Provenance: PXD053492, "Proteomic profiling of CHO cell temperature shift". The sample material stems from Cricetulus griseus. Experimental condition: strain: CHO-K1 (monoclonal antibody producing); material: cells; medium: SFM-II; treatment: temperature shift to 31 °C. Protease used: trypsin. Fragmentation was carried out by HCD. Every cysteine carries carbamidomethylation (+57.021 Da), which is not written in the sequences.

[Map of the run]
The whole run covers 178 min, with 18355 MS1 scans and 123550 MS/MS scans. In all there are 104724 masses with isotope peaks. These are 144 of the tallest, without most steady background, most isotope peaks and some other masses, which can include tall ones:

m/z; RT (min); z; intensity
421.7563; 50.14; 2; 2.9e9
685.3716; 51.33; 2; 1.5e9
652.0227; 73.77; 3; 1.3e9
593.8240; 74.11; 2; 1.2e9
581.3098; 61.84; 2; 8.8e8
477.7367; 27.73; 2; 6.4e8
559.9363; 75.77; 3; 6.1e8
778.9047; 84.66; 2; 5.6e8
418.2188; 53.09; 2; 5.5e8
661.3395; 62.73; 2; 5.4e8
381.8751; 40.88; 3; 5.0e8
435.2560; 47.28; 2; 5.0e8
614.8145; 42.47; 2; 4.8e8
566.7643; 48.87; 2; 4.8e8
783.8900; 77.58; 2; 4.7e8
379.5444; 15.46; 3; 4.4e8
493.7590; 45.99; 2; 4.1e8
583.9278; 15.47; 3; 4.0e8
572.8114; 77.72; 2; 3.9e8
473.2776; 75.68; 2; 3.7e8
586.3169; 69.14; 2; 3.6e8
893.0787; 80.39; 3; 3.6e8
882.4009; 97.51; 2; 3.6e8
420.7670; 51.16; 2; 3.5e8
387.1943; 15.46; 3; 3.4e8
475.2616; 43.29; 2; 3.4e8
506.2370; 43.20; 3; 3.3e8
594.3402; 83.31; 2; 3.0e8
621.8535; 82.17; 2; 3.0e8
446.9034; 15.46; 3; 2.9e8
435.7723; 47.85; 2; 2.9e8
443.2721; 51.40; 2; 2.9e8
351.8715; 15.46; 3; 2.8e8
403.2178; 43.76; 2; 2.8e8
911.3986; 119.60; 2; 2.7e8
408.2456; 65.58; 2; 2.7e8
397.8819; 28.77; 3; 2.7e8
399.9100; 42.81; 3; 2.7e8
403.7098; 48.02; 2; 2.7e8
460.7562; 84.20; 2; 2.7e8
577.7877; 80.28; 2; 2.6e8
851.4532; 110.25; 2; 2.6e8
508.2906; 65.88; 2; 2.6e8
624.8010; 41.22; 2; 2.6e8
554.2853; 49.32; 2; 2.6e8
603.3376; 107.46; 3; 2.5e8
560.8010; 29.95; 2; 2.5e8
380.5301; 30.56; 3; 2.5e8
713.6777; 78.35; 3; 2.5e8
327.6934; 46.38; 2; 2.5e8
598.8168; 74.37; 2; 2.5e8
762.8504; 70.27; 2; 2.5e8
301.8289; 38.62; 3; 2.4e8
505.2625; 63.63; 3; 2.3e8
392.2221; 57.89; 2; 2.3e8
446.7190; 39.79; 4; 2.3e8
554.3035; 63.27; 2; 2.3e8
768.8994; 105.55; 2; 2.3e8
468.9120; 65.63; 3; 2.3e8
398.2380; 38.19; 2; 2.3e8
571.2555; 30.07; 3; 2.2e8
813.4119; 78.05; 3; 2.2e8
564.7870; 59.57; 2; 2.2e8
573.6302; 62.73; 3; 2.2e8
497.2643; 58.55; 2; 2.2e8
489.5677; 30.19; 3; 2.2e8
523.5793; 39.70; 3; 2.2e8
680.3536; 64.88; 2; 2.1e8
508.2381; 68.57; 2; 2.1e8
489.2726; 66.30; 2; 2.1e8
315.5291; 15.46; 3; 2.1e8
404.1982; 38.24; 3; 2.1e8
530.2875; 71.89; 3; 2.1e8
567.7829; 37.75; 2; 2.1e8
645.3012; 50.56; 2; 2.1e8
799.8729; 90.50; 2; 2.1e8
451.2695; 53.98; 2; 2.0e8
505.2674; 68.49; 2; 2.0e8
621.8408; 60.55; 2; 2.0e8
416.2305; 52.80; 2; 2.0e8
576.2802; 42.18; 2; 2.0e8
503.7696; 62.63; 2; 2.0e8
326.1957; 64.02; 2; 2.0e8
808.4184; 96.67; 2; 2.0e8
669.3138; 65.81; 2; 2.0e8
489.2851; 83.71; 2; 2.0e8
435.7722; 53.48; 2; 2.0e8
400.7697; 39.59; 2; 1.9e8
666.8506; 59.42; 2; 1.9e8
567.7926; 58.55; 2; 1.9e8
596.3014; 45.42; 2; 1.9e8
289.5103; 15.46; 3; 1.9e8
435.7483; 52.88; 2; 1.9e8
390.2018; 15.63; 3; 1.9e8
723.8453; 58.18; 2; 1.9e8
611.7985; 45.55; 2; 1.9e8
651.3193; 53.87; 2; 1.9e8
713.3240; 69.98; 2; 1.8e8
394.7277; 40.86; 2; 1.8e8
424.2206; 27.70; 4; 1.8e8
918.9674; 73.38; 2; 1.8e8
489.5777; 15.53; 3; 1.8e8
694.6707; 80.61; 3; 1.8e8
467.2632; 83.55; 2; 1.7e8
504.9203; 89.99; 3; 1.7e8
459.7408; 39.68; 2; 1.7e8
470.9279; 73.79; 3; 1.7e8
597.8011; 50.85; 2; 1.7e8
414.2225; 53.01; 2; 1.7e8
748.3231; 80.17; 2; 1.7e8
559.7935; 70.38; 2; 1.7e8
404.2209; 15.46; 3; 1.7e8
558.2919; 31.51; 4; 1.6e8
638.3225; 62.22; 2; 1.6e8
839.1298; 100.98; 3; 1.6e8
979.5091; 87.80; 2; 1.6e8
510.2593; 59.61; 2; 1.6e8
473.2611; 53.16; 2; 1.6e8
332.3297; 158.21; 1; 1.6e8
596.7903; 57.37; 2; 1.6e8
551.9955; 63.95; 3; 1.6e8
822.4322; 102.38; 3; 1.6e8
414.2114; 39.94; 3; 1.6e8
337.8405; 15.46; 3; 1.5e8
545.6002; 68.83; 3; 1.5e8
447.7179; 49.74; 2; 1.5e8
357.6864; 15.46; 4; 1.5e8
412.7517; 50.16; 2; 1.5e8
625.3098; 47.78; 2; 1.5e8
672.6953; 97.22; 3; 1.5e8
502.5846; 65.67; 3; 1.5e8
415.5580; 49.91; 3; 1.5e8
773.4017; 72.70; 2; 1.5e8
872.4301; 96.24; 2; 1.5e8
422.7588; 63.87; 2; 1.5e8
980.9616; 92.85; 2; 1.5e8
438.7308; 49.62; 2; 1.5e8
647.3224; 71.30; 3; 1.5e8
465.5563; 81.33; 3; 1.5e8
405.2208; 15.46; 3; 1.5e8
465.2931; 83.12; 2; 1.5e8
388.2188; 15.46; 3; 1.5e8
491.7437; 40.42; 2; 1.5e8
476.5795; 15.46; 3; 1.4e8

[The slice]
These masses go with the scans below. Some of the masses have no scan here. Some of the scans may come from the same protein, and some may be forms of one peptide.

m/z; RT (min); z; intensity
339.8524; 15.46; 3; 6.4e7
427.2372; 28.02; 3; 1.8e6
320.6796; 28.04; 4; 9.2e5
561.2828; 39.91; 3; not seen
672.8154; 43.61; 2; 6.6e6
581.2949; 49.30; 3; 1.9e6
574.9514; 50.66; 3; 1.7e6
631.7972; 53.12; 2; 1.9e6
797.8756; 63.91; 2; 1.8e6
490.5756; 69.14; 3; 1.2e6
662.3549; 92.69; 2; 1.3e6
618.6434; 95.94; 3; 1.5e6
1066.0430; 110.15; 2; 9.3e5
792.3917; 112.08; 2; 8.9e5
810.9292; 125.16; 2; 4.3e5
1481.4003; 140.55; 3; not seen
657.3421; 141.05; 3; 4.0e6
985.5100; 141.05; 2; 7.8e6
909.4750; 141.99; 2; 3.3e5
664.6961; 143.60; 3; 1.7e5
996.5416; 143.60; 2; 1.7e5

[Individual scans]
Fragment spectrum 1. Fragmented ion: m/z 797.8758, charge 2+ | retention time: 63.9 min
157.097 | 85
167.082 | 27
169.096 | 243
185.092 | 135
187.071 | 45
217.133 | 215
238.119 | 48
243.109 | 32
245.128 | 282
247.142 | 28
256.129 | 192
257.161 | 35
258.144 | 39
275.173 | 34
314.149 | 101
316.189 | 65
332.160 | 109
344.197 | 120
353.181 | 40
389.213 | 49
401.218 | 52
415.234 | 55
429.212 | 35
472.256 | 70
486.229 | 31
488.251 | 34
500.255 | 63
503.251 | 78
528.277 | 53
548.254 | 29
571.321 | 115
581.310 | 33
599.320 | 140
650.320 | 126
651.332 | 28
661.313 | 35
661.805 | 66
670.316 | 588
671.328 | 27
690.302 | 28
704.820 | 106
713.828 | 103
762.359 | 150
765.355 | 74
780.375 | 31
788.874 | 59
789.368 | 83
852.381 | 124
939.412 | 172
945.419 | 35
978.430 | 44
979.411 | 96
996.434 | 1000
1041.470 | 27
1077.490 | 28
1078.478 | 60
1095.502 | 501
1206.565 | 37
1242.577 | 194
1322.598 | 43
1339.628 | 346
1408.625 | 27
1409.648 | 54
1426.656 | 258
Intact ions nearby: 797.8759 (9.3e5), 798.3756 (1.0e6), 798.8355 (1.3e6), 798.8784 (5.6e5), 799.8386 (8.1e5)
Candidates:
* APSPFVGSSDFNNQK (0.99)
Protein: Twinkle mtDNA helicase (I79_023898, G3IJ66)
Peak identities:
275.173	y2
389.213	y3
503.251	y4
650.320	y5
765.355	y6
852.381	y7
939.412	y8
996.434	y9
1095.502	y10
548.254	y10^2
1242.577	y11
1339.628	y12
670.316	y12^2
1426.656	y13
713.828	y13^2
762.359	y14^2
169.096	b2
256.129	b3
353.181	b4
500.255	b5
599.320	b6
945.419	b10
257.161	y2-18
258.144	y2-17
486.229	y4-17
978.430	y9-18
979.411	y9-17
1077.490	y10-18
1078.478	y10-17
1322.598	y12-17
661.313	y12-18^2
661.805	y12-17^2
1408.625	y13-18
1409.648	y13-17
704.820	y13-18^2
238.119	b3-18
581.310	b6-18
472.256	a5
571.321	a6
788.874	prec-18^2
789.368	prec-17^2
157.097	int(VG)
167.082	int(PS-18)
185.092	int(PS)
217.133	int(PF-28)
243.109	int(NQ)
245.128	int(PF)
247.142	int(FV)
314.149	int(SPF-18)
332.160	int(SPF)
344.197	int(PFV)
401.218	int(PFVG)
429.212	int(PSPF)
488.251	int(PFVGS)
528.277	int(PSPFV)

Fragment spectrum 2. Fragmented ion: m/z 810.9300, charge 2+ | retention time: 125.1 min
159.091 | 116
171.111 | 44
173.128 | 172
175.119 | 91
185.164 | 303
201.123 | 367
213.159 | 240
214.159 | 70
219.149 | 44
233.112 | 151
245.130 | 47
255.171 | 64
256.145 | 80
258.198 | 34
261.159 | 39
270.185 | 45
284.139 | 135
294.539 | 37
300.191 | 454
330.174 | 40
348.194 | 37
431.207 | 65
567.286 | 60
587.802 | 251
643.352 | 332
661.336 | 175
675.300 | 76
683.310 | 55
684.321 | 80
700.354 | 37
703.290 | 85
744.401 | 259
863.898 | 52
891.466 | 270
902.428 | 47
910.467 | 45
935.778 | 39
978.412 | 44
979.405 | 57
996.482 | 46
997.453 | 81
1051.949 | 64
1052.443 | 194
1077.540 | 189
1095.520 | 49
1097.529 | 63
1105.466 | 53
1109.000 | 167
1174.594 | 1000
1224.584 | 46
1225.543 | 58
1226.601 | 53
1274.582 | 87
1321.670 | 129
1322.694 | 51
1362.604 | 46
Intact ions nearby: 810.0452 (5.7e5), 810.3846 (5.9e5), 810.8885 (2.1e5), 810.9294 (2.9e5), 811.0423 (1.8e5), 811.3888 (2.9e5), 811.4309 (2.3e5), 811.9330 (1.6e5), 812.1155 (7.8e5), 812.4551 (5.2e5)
Candidates:
* SLVFPWFTPGGSGLR (0.99)
Protein: Twinkle mtDNA helicase (I79_023898, G3IJ66)
Peak identities:
175.119	y1
643.352	y7
744.401	y8
891.466	y9
1077.540	y10
1174.594	y11
587.802	y11^2
1321.670	y12
661.336	y12^2
201.123	b2
300.191	b3
173.128	a2
171.111	int(GL)
185.164	int(LV-28)
213.159	int(LV)
245.130	int(FP)
256.145	int(PW-28)
284.139	int(PW)
431.207	int(FPW)
159.091	imm W

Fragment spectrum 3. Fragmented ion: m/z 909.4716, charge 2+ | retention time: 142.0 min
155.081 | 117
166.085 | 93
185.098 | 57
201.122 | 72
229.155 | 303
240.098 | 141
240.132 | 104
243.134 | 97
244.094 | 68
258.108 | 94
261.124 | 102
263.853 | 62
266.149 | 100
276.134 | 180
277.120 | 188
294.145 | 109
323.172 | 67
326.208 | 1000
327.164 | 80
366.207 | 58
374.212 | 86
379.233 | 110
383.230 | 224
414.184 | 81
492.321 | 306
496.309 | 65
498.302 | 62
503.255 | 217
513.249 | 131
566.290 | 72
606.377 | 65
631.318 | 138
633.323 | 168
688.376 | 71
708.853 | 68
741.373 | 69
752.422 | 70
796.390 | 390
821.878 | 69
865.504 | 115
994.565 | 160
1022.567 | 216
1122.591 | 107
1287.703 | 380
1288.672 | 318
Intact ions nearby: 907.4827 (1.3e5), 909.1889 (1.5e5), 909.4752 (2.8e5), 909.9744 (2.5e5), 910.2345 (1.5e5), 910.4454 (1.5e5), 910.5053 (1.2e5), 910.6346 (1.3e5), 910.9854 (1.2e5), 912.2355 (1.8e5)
Candidates:
* GTVCLPPALLPYLEQF (0.85)
Protein: Twinkle mtDNA helicase (I79_023898, G3IJ66)
Peak identities:
166.085	y1
294.145	y2
1287.703	y11
796.390	b8
1022.567	b10
276.134	y2-18
277.120	y2-17
240.132	b3-18
513.249	b5-18
266.149	int(PPA)
379.233	int(LPPA)

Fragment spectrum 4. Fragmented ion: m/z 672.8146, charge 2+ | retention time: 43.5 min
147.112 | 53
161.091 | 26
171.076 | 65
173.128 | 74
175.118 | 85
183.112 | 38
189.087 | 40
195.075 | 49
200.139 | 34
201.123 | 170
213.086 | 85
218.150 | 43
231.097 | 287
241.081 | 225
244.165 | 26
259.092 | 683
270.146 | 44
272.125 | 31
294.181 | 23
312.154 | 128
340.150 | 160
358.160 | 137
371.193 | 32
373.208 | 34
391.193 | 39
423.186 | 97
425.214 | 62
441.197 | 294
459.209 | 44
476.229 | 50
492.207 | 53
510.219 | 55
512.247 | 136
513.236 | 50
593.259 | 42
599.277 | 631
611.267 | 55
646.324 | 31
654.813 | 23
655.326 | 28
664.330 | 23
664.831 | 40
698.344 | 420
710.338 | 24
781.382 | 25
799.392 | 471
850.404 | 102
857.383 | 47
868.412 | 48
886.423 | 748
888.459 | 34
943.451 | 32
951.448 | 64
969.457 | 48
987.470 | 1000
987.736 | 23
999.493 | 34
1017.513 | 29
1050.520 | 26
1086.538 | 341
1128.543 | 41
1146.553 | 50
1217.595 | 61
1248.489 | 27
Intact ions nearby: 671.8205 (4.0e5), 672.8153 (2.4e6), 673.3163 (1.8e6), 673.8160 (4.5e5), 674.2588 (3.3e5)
Candidates:
* EEVTSTVSSSYR (0.99)
Protein: Microtubule-associated protein 6 isoform X3 (Map6, A0A9J7FQ74)
Peak identities:
175.118	y1
425.214	y3
512.247	y4
599.277	y5
698.344	y6
799.392	y7
886.423	y8
987.470	y9
1086.538	y10
259.092	b2
358.160	b3
459.209	b4
781.382	y7-18
391.193	y7-18^2
868.412	y8-18
969.457	y9-18
241.081	b2-18
340.150	b3-18
441.197	b4-18
231.097	a2
161.091	int(TS-28)
171.076	int(TS-18)
173.128	int(VT-28)
183.112	int(VT-18)
189.087	int(TS)
201.123	int(VT)

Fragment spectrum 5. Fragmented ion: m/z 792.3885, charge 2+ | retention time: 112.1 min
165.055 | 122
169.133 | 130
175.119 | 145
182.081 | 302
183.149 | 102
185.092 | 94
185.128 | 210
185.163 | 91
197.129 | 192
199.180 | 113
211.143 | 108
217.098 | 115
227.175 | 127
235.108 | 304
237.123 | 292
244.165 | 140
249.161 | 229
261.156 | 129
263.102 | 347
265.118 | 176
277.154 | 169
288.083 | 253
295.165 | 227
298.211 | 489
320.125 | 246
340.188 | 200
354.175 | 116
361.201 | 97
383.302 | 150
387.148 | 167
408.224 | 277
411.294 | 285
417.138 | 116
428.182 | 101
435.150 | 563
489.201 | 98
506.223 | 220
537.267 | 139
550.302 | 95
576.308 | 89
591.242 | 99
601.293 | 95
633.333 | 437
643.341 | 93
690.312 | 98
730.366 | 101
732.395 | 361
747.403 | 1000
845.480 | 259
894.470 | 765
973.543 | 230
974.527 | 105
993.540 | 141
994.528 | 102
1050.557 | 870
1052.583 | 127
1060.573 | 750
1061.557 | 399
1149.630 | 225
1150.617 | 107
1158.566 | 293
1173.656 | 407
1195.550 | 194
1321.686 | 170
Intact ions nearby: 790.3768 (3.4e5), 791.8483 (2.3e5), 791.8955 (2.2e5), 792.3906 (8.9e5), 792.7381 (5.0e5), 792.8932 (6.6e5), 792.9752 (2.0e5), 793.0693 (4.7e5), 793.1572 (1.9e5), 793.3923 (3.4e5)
Candidates:
* FDGDVGVFPLEFNK (0.99)
Protein: Twinkle mtDNA helicase (I79_023898, G3IJ66)
Peak identities:
261.156	y2
408.224	y3
537.267	y4
747.403	y6
894.470	y7
993.540	y8
1050.557	y9
1149.630	y10
1321.686	y12
263.102	b2
320.125	b3
435.150	b4
591.242	b6
690.312	b7
417.138	b4-18
235.108	a2
183.149	int(PL-28)
211.143	int(PL)
288.083	int(DGD)
340.188	int(PLE)
387.148	int(DGDV)

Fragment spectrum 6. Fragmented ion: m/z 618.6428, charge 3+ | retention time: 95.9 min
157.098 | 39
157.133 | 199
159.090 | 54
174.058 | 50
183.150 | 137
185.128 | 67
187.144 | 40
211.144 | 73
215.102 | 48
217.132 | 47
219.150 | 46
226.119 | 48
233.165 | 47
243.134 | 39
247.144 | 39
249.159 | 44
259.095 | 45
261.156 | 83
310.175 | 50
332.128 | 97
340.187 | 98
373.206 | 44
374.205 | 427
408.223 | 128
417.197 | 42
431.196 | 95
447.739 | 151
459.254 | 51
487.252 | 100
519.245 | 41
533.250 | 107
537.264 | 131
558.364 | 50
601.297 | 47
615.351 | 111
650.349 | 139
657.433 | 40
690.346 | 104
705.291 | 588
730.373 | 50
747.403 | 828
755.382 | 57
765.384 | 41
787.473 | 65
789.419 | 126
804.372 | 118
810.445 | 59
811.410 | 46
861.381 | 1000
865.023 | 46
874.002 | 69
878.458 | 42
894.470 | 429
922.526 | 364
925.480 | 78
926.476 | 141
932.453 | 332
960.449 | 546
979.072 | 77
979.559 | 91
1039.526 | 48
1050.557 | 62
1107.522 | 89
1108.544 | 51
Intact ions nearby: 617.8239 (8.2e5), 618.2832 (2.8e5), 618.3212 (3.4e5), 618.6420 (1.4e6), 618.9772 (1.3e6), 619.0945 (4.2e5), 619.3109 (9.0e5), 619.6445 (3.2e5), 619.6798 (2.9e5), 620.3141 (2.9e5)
Against scan 5, this peptide measures about 270.14 Da heavier. Recurring here: scan 5's y2, y3, y4, y6, y7 and y9. Moved by the same mass: scan 5's b2 to 533.250 (b4 here), b4 to 705.291 (b6 here), b6 to 861.381 (b8 here), b7 to 960.449 (b9 here).
Candidates:
* NRFDGDVGVFPLEFNK (0.99)
Protein: Twinkle mtDNA helicase (I79_023898, G3IJ66)
Peak identities:
261.156	y2
408.223	y3
537.264	y4
650.349	y5
747.403	y6
374.205	y6^2
894.470	y7
447.739	y7^2
1050.557	y9
533.250	b4
705.291	b6
804.372	b7
861.381	b8
431.196	b8^2
960.449	b9
1107.522	b10
730.373	y6-17
932.453	a9
157.098	int(VG)
183.150	int(PL-28)
211.144	int(PL)
215.102	int(DV)
219.150	int(VF-28)
243.134	int(LE)
247.144	int(VF)
340.187	int(PLE)
487.252	int(FPLE)
601.297	int(PLEFN)

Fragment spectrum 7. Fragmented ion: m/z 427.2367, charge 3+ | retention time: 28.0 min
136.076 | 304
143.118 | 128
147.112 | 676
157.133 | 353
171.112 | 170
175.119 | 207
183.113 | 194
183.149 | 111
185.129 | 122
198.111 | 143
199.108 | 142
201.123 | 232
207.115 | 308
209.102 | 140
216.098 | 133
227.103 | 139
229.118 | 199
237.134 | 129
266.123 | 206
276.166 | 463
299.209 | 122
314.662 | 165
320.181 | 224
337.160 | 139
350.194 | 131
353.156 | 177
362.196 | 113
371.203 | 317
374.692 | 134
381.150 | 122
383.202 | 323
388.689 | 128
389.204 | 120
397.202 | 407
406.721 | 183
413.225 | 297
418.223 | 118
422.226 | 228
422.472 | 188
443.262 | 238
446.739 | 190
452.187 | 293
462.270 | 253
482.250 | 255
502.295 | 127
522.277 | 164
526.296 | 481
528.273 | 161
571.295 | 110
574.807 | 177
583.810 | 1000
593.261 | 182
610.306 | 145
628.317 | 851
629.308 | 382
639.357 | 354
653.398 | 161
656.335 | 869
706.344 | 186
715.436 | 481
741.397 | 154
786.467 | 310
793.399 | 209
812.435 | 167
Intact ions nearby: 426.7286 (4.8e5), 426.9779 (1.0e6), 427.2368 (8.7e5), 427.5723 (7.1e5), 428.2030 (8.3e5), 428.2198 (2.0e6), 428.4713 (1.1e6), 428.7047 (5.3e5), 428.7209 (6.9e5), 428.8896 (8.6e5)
Candidates:
* LDGAHAPELTKK (0.99)
Protein: Glutaredoxin-3 (Glrx3, A0A8C2MFP7)
Peak identities:
147.112	y1
715.436	y6
786.467	y7
462.270	y8^2
526.296	y10^2
583.810	y11^2
229.118	b2
574.807	y11-18^2
201.123	a2
266.123	int(GAH)
337.160	int(GAHA)
381.150	int(DGAH)
Probably co-isolated: ERELQHVALGGTHTR (4+, m/z 426.73): y1 175.119, y2 276.166, y3 413.225, b4 528.273, y5 571.295, y6 628.317, b5 656.335, y7 741.397, y8 812.435

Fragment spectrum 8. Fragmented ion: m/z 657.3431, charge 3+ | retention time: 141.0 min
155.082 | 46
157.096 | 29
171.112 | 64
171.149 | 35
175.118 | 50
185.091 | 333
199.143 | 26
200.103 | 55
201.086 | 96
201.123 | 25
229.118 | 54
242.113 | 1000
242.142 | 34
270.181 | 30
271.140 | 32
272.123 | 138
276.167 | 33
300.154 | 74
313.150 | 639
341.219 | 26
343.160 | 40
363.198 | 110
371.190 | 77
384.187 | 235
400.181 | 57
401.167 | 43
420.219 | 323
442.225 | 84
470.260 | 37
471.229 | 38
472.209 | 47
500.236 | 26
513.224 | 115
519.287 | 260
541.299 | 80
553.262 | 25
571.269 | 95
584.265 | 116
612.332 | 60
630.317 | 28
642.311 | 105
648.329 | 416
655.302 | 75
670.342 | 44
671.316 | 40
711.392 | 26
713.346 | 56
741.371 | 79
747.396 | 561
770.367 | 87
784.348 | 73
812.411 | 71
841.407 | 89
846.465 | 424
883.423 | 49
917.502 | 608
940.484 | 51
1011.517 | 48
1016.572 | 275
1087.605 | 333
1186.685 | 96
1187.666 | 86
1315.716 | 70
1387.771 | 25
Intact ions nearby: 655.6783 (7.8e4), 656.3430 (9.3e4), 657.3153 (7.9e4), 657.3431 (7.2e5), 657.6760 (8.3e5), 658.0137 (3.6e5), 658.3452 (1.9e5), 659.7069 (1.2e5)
Candidates:
* (ac)-AAGAAEAAEVAVAVVEVGSTR (0.99)
Protein: Glutaredoxin-3 (Glrx3, A0A8C2MFP7)
Peak identities:
175.118	y1
276.167	y2
363.198	y3
420.219	y4
519.287	y5
648.329	y6
747.396	y7
846.465	y8
917.502	y9
1016.572	y10
1087.605	y11
1186.685	y12
1315.716	y13
185.091	b2
242.113	b3
313.150	b4
384.187	b5
513.224	b6
584.265	b7
655.302	b8
784.348	b9
630.317	y6-18
157.096	a2
171.112	int(VA)
171.149	int(VV-28)
199.143	int(VV)
200.103	int(AGA)
201.086	int(AE)
201.123	int(EV-28)
229.118	int(EV)
270.181	int(VAV)
271.140	int(AGAA)
272.123	int(AAE)
300.154	int(AEV)
341.219	int(VAVA)
343.160	int(AAEA)
371.190	int(AAEV)
401.167	int(EAAE)

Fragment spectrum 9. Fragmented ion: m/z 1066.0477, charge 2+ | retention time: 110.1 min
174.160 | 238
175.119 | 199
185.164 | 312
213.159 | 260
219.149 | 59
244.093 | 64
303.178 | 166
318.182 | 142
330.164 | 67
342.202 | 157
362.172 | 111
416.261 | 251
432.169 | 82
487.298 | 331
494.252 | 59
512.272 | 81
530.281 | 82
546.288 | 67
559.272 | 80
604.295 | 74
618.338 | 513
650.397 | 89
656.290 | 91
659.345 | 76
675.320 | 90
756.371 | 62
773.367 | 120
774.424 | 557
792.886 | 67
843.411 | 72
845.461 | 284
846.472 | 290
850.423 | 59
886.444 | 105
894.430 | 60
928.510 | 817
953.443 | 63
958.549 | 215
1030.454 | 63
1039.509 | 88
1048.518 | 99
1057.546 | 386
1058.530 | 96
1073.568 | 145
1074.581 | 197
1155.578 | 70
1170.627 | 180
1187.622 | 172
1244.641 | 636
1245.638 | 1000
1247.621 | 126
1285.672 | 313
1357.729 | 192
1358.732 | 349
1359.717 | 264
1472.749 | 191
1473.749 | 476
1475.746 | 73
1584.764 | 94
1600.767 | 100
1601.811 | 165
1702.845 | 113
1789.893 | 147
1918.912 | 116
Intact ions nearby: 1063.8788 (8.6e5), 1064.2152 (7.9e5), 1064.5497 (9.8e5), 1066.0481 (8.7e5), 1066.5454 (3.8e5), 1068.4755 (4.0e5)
Candidates: none found

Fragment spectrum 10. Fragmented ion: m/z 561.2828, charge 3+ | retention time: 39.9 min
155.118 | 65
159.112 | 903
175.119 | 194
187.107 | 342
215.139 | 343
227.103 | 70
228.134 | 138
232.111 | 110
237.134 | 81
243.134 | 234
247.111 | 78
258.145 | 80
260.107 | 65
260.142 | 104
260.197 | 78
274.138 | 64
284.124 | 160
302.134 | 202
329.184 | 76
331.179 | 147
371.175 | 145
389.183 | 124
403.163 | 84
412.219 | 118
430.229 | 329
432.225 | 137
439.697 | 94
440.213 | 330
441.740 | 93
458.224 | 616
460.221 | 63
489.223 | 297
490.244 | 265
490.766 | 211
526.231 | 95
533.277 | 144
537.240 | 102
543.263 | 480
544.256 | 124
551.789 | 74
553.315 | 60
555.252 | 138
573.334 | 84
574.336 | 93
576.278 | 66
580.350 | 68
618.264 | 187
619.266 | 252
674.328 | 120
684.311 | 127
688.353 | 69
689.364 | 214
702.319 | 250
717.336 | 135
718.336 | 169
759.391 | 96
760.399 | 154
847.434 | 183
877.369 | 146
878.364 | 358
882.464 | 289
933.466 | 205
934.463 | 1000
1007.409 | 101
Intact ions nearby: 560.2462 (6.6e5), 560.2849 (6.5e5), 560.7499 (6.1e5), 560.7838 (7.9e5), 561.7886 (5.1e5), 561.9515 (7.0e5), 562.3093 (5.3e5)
Candidates:
* HVSSGSFPPSATEHIK isolated at M+1 (0.80)
Protein: Glutaredoxin-3 (Glrx3, A0A8C2MFP7), if the peptide is right
Peak identities:
260.197	y2
882.464	y8
441.740	y8^2
237.134	b2
555.252	b6
702.319	b7
537.240	b6-18
684.311	b7-18
674.328	a7

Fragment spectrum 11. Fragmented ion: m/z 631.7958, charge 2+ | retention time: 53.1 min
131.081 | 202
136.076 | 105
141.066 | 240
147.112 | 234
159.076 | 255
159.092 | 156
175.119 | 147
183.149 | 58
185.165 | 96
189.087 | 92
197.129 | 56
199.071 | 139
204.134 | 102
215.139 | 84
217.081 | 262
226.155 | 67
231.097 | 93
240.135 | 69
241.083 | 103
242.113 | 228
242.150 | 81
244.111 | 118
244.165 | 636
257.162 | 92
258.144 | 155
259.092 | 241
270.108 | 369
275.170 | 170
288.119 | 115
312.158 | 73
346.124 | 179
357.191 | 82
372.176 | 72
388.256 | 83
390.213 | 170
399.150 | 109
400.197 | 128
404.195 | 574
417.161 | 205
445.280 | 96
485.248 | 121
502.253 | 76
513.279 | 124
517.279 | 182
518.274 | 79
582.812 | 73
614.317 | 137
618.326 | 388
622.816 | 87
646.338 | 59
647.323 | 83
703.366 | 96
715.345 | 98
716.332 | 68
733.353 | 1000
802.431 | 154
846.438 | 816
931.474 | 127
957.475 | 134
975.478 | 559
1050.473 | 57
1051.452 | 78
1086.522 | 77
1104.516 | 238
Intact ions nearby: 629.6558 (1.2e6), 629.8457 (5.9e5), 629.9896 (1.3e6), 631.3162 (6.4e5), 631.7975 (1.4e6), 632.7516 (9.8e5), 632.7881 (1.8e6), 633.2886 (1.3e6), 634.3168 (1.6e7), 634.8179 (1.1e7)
Candidates:
* ASEELDTICPK (0.99)
Protein: Glutaredoxin-3 (Glrx3, A0A8C2MFP7)
Peak identities:
147.112	y1
244.165	y2
404.195	y3
517.279	y4
618.326	y5
733.353	y6
846.438	y7
975.478	y8
1104.516	y9
159.076	b2
288.119	b3
417.161	b4
226.155	y2-18
715.345	y6-18
716.332	y6-17
957.475	y8-18
141.066	b2-18
270.108	b3-18
399.150	b4-18
131.081	a2
189.087	int(SE-28)
197.129	int(TI-18)
199.071	int(SE-18)
215.139	int(TI)
217.081	int(SE)
231.097	int(EE-28)
241.083	int(EE-18)
259.092	int(EE)
346.124	int(SEE)
372.176	int(EEL)

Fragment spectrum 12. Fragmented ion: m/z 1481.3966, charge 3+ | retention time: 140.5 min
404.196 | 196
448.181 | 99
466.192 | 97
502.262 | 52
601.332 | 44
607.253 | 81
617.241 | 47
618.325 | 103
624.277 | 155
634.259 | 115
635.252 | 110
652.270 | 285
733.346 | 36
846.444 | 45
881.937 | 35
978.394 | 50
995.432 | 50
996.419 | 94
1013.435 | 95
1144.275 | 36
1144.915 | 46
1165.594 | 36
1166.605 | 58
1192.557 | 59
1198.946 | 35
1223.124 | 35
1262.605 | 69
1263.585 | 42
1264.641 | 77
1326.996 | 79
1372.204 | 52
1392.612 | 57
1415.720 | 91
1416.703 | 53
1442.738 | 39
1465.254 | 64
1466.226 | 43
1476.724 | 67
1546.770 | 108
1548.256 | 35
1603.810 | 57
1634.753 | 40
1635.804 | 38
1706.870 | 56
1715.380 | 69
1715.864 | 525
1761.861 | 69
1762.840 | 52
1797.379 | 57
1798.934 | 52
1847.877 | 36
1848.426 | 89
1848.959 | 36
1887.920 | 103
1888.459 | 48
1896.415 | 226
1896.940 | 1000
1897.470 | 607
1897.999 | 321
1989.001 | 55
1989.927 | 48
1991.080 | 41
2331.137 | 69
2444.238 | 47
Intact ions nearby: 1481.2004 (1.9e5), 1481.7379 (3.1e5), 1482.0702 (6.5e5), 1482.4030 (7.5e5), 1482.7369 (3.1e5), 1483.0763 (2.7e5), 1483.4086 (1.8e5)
Relative to scan 11, the neutral mass is about 3179.59 Da heavier. Shared peaks include that scan's y3, y5, y6 and y7.
Candidates:
* TYSNWPTYPQLYVSGELIGGLDIIKELEASEELDTICPK (0.90)
Protein: Glutaredoxin-3 (Glrx3, A0A8C2MFP7)
Peak identities:
404.196	y3
618.325	y5
733.346	y6
846.444	y7
1262.605	y11
1761.861	y15
1165.594	y21^2
1715.380	y31^2
1989.001	y35^2
466.192	b4
652.270	b5
1013.435	b8
1706.870	y31-17^2
448.181	b4-18
634.259	b5-18
635.252	b5-17
995.432	b8-18
996.419	b8-17
624.277	a5
502.262	int(YPQL)
601.332	int(PQLYV)

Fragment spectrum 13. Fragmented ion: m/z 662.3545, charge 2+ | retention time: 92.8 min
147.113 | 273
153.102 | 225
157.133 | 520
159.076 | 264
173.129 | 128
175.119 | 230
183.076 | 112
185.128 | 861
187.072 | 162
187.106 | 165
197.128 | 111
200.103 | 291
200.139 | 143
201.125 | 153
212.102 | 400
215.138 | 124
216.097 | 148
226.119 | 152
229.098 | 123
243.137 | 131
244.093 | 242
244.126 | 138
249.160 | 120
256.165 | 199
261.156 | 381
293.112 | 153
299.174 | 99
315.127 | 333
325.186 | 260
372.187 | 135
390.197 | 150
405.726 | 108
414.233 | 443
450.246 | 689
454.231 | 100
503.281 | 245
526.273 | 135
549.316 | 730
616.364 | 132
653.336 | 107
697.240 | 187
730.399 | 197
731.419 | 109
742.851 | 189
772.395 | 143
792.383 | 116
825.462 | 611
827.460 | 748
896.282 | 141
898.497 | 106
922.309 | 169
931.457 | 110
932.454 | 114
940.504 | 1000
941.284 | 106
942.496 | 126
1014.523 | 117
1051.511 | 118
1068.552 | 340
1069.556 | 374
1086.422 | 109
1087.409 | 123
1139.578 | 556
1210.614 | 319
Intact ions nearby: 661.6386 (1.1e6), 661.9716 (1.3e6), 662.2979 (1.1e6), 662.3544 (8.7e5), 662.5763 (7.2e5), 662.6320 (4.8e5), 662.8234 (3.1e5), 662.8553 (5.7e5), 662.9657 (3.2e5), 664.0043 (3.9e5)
Candidates:
* IAAQDYIVGAFR (0.99)
Protein: Twinkle mtDNA helicase (I79_023898, G3IJ66)
Peak identities:
175.119	y1
450.246	y4
549.316	y5
825.462	y7
1068.552	y9
1139.578	y10
1210.614	y11
185.128	b2
256.165	b3
1051.511	y9-17
526.273	y9-17^2
157.133	a2
315.127	int(AQD)
1069.556	y9 isotope

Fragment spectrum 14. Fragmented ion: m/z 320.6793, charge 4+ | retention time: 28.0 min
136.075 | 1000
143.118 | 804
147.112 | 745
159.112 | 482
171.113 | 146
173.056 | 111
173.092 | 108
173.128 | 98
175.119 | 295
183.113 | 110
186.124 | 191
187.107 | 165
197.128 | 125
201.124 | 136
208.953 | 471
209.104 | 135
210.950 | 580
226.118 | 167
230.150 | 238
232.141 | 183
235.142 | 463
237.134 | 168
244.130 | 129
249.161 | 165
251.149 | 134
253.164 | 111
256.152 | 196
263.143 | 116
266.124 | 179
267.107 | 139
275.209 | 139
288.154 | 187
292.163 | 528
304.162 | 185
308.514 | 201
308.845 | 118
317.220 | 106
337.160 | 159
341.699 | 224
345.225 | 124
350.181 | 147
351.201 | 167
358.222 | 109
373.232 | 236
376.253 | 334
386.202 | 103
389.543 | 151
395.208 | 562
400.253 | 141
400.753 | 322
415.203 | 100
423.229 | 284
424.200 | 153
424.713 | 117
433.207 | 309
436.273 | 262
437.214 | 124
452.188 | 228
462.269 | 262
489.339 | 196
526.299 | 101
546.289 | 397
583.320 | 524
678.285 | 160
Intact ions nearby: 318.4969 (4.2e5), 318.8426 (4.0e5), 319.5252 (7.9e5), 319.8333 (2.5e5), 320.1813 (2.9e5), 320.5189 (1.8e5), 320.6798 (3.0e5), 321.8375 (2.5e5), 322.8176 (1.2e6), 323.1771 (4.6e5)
The same neutral mass as scan 7, in a different charge state and at about the same time. Shared peaks include that scan's y1, y8^2 and y10^2.
Candidates:
* LDGAHAPELTKK (0.99)
Protein: Glutaredoxin-3 (Glrx3, A0A8C2MFP7)
Peak identities:
147.112	y1
275.209	y2
376.253	y3
489.339	y4
358.222	y6^2
462.269	y8^2
308.514	y8^3
526.299	y10^2
351.201	y10^3
389.543	y11^3
201.124	a2

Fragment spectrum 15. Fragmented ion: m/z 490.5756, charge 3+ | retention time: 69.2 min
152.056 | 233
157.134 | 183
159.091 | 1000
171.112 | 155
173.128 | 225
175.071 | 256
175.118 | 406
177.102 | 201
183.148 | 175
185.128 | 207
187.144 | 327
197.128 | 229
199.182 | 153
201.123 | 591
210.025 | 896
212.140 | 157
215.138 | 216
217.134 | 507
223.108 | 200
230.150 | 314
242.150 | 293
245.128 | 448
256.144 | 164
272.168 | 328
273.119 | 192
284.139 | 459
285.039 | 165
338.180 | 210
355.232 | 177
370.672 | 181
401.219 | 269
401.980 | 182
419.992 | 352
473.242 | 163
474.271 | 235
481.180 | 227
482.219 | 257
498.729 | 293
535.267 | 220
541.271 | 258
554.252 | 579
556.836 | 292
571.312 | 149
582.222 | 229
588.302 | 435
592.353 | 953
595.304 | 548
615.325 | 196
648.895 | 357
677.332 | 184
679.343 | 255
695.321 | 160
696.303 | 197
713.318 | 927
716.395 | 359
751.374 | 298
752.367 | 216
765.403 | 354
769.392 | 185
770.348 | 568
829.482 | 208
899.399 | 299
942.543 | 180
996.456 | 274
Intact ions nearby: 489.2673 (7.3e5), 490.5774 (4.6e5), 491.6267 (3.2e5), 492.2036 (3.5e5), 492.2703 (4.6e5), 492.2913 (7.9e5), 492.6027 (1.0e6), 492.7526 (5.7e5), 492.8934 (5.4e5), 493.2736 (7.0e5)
Candidates:
* WDPKTGQSPSNPR (0.30)
Protein: NAD(P)H oxidase (H2O2-forming) (Duox1, A0A8C2MSP9), if the peptide is right
Peak identities:
175.118	y1
272.168	y2
473.242	y4
159.091	imm W

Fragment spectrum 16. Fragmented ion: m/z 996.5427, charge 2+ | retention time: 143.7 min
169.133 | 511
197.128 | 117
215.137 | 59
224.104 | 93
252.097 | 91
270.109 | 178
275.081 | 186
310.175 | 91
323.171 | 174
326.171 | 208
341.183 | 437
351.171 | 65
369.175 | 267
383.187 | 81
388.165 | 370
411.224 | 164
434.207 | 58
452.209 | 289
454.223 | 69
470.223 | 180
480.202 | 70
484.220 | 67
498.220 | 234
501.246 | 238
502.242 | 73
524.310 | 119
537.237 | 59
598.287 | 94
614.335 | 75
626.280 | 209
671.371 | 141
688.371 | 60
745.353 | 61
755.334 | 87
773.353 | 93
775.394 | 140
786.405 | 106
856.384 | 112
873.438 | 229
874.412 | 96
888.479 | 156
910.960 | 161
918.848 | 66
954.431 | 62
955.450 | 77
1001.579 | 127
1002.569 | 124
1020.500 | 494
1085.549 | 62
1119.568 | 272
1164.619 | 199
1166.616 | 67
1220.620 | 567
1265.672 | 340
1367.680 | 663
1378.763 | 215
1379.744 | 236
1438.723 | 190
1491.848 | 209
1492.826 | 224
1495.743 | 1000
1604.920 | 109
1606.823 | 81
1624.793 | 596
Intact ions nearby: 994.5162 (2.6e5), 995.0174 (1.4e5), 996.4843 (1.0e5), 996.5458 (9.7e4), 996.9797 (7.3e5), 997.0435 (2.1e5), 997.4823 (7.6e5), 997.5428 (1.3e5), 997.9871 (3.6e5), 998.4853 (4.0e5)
Candidates:
* NCLLLLTYLISELEAAR (0.99)
Protein: Protein FAM98A isoform X2 (Fam98a, A0A9J7GFW7)
Peak identities:
688.371	y6
775.394	y7
888.479	y8
1001.579	y9
1164.619	y10
1265.672	y11
1378.763	y12
1491.848	y13
1604.920	y14
275.081	b2
388.165	b3
501.246	b4
614.335	b5
484.220	b4-17

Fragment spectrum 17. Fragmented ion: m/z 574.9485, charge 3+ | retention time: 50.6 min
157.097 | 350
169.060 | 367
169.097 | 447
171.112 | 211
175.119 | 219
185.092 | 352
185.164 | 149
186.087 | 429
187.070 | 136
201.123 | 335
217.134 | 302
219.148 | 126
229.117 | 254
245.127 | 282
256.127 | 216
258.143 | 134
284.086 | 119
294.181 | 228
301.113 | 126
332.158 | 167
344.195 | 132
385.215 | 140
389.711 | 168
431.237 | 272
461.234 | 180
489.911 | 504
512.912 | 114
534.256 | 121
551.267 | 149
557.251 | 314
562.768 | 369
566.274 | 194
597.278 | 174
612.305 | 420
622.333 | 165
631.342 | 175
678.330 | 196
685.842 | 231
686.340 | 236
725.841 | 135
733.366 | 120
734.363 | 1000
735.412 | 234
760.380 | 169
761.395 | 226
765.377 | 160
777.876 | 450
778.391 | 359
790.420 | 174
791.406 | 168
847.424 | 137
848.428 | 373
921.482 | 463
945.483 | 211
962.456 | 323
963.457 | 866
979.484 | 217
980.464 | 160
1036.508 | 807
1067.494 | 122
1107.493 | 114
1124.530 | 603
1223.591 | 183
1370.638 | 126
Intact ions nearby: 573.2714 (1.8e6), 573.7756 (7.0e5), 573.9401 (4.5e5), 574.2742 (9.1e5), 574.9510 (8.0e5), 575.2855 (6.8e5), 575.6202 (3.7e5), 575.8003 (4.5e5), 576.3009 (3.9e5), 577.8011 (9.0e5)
Relative to scan 1, this peptide measures about 128.09 Da heavier. The peaks in common include scan 1's b2 and b3. Moved by the same mass: scan 1's y4 to 631.342 (y5 here), y7 to 980.464 (y8 here), y8 to 1067.494 (y9 here), y9 to 1124.530 (y10 here), y10 to 1223.591 (y11 here).
Candidates:
* APSPFVGSSDFNNQKK (0.99)
Protein: Twinkle mtDNA helicase (I79_023898, G3IJ66)
Peak identities:
631.342	y5
389.711	y6^2
980.464	y8
1067.494	y9
534.256	y9^2
1124.530	y10
562.768	y10^2
1223.591	y11
612.305	y11^2
1370.638	y12
685.842	y12^2
734.363	y13^2
489.911	y13^3
777.876	y14^2
551.267	y15^3
169.097	b2
256.127	b3
761.395	y6-17
962.456	y8-18
963.457	y8-17
1107.493	y10-17
725.841	y13-17^2
332.158	int(SPF)
344.195	int(PFV)
686.340	y12^2 isotope
Probably co-isolated: IGSTIDDTISK (2+, m/z 575.31): b2 171.112, b3 258.143, y6 678.330, y7 791.406, y9 979.484, y10 1036.508

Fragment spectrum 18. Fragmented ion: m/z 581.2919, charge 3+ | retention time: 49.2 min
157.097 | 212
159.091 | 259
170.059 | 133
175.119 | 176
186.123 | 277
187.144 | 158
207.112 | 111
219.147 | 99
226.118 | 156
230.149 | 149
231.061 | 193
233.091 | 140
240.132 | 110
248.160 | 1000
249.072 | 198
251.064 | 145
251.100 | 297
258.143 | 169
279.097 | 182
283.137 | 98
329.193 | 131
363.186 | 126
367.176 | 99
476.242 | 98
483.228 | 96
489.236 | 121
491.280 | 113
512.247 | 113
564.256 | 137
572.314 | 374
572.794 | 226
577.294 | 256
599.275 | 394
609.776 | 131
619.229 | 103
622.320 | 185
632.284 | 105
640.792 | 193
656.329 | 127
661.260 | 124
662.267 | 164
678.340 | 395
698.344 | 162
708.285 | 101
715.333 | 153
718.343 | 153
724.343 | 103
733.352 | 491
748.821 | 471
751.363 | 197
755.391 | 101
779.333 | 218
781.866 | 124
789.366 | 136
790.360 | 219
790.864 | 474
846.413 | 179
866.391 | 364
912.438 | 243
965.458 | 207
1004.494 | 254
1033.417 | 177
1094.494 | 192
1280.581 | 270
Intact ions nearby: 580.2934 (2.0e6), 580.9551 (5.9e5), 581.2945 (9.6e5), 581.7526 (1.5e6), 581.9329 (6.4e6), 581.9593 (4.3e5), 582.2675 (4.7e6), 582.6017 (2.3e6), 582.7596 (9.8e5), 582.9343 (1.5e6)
Relative to scan 4, the neutral mass is about 397.24 Da heavier. Recurring here: scan 4's y1, y4, y5 and y6. Moved by the same mass: that scan's b2 to 656.329 (b5 here), b3 to 755.391 (b6 here).
Candidates:
* QIREEVTSTVSSSYR (0.90)
Protein: Microtubule-associated protein 6 isoform X3 (Map6, A0A9J7FQ74)
Peak identities:
175.119	y1
512.247	y4
599.275	y5
698.344	y6
656.329	b5
755.391	b6
572.314	b10^2
Probably co-isolated: YDGKWEVDEMKDTK (3+, m/z 581.93): y2 248.160, b2 279.097, y3 363.186, y4 491.280, y5 622.320, y6 751.363, b6 779.333, y7 866.391, y8 965.458, y9 1094.494, y10 1280.581

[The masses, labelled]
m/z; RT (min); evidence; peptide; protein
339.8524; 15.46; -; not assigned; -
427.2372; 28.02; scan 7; LDGAHAPELTKK; Glrx3
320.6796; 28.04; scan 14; LDGAHAPELTKK; Glrx3
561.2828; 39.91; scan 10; HVSSGSFPPSATEHIK isolated at M+1 (uncertain); Glrx3, if the peptide is right
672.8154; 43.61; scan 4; EEVTSTVSSSYR; Map6
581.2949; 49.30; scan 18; QIREEVTSTVSSSYR; Map6
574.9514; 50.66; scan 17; APSPFVGSSDFNNQKK; Twinkle mtDNA helicase (G3IJ66)
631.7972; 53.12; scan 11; ASEELDTICPK; Glrx3
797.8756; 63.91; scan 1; APSPFVGSSDFNNQK; Twinkle mtDNA helicase (G3IJ66)
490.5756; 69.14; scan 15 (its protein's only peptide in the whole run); WDPKTGQSPSNPR (only a guess); Duox1, if the peptide is right (rests on one peptide)
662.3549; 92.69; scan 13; IAAQDYIVGAFR; Twinkle mtDNA helicase (G3IJ66)
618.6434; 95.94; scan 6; NRFDGDVGVFPLEFNK; Twinkle mtDNA helicase (G3IJ66)
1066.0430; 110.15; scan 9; not assigned; -
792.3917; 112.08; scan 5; FDGDVGVFPLEFNK; Twinkle mtDNA helicase (G3IJ66)
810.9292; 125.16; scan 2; SLVFPWFTPGGSGLR; Twinkle mtDNA helicase (G3IJ66)
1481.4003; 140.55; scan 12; TYSNWPTYPQLYVSGELIGGLDIIKELEASEELDTICPK; Glrx3
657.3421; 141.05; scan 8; (ac)-AAGAAEAAEVAVAVVEVGSTR; Glrx3
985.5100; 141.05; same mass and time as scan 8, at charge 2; (ac)-AAGAAEAAEVAVAVVEVGSTR; Glrx3
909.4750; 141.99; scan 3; GTVCLPPALLPYLEQF; Twinkle mtDNA helicase (G3IJ66)
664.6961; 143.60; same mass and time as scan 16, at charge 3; NCLLLLTYLISELEAAR; Fam98a
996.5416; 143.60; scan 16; NCLLLLTYLISELEAAR; Fam98a

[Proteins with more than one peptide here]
- Scans 1, 2, 3, 5, 6, 13 and 17: 7 peptides of Twinkle mtDNA helicase (I79_023898, G3IJ66). These scans cover residues 80-95, 204-218, 287-302, 533-544 and 609-624 of its 690 residues.
- Scans 4 and 18: 2 peptides of Microtubule-associated protein 6 isoform X3 (Map6, A0A9J7FQ74). These scans cover residues 463-477 of its 957 residues.
- Scans 7, 8, 11, 12 and 14: 4 peptides of Glutaredoxin-3 (Glrx3, A0A8C2MFP7). These scans cover residues 2-22, 102-113 and 195-233 of its 337 residues. Scan 10 may belong here too.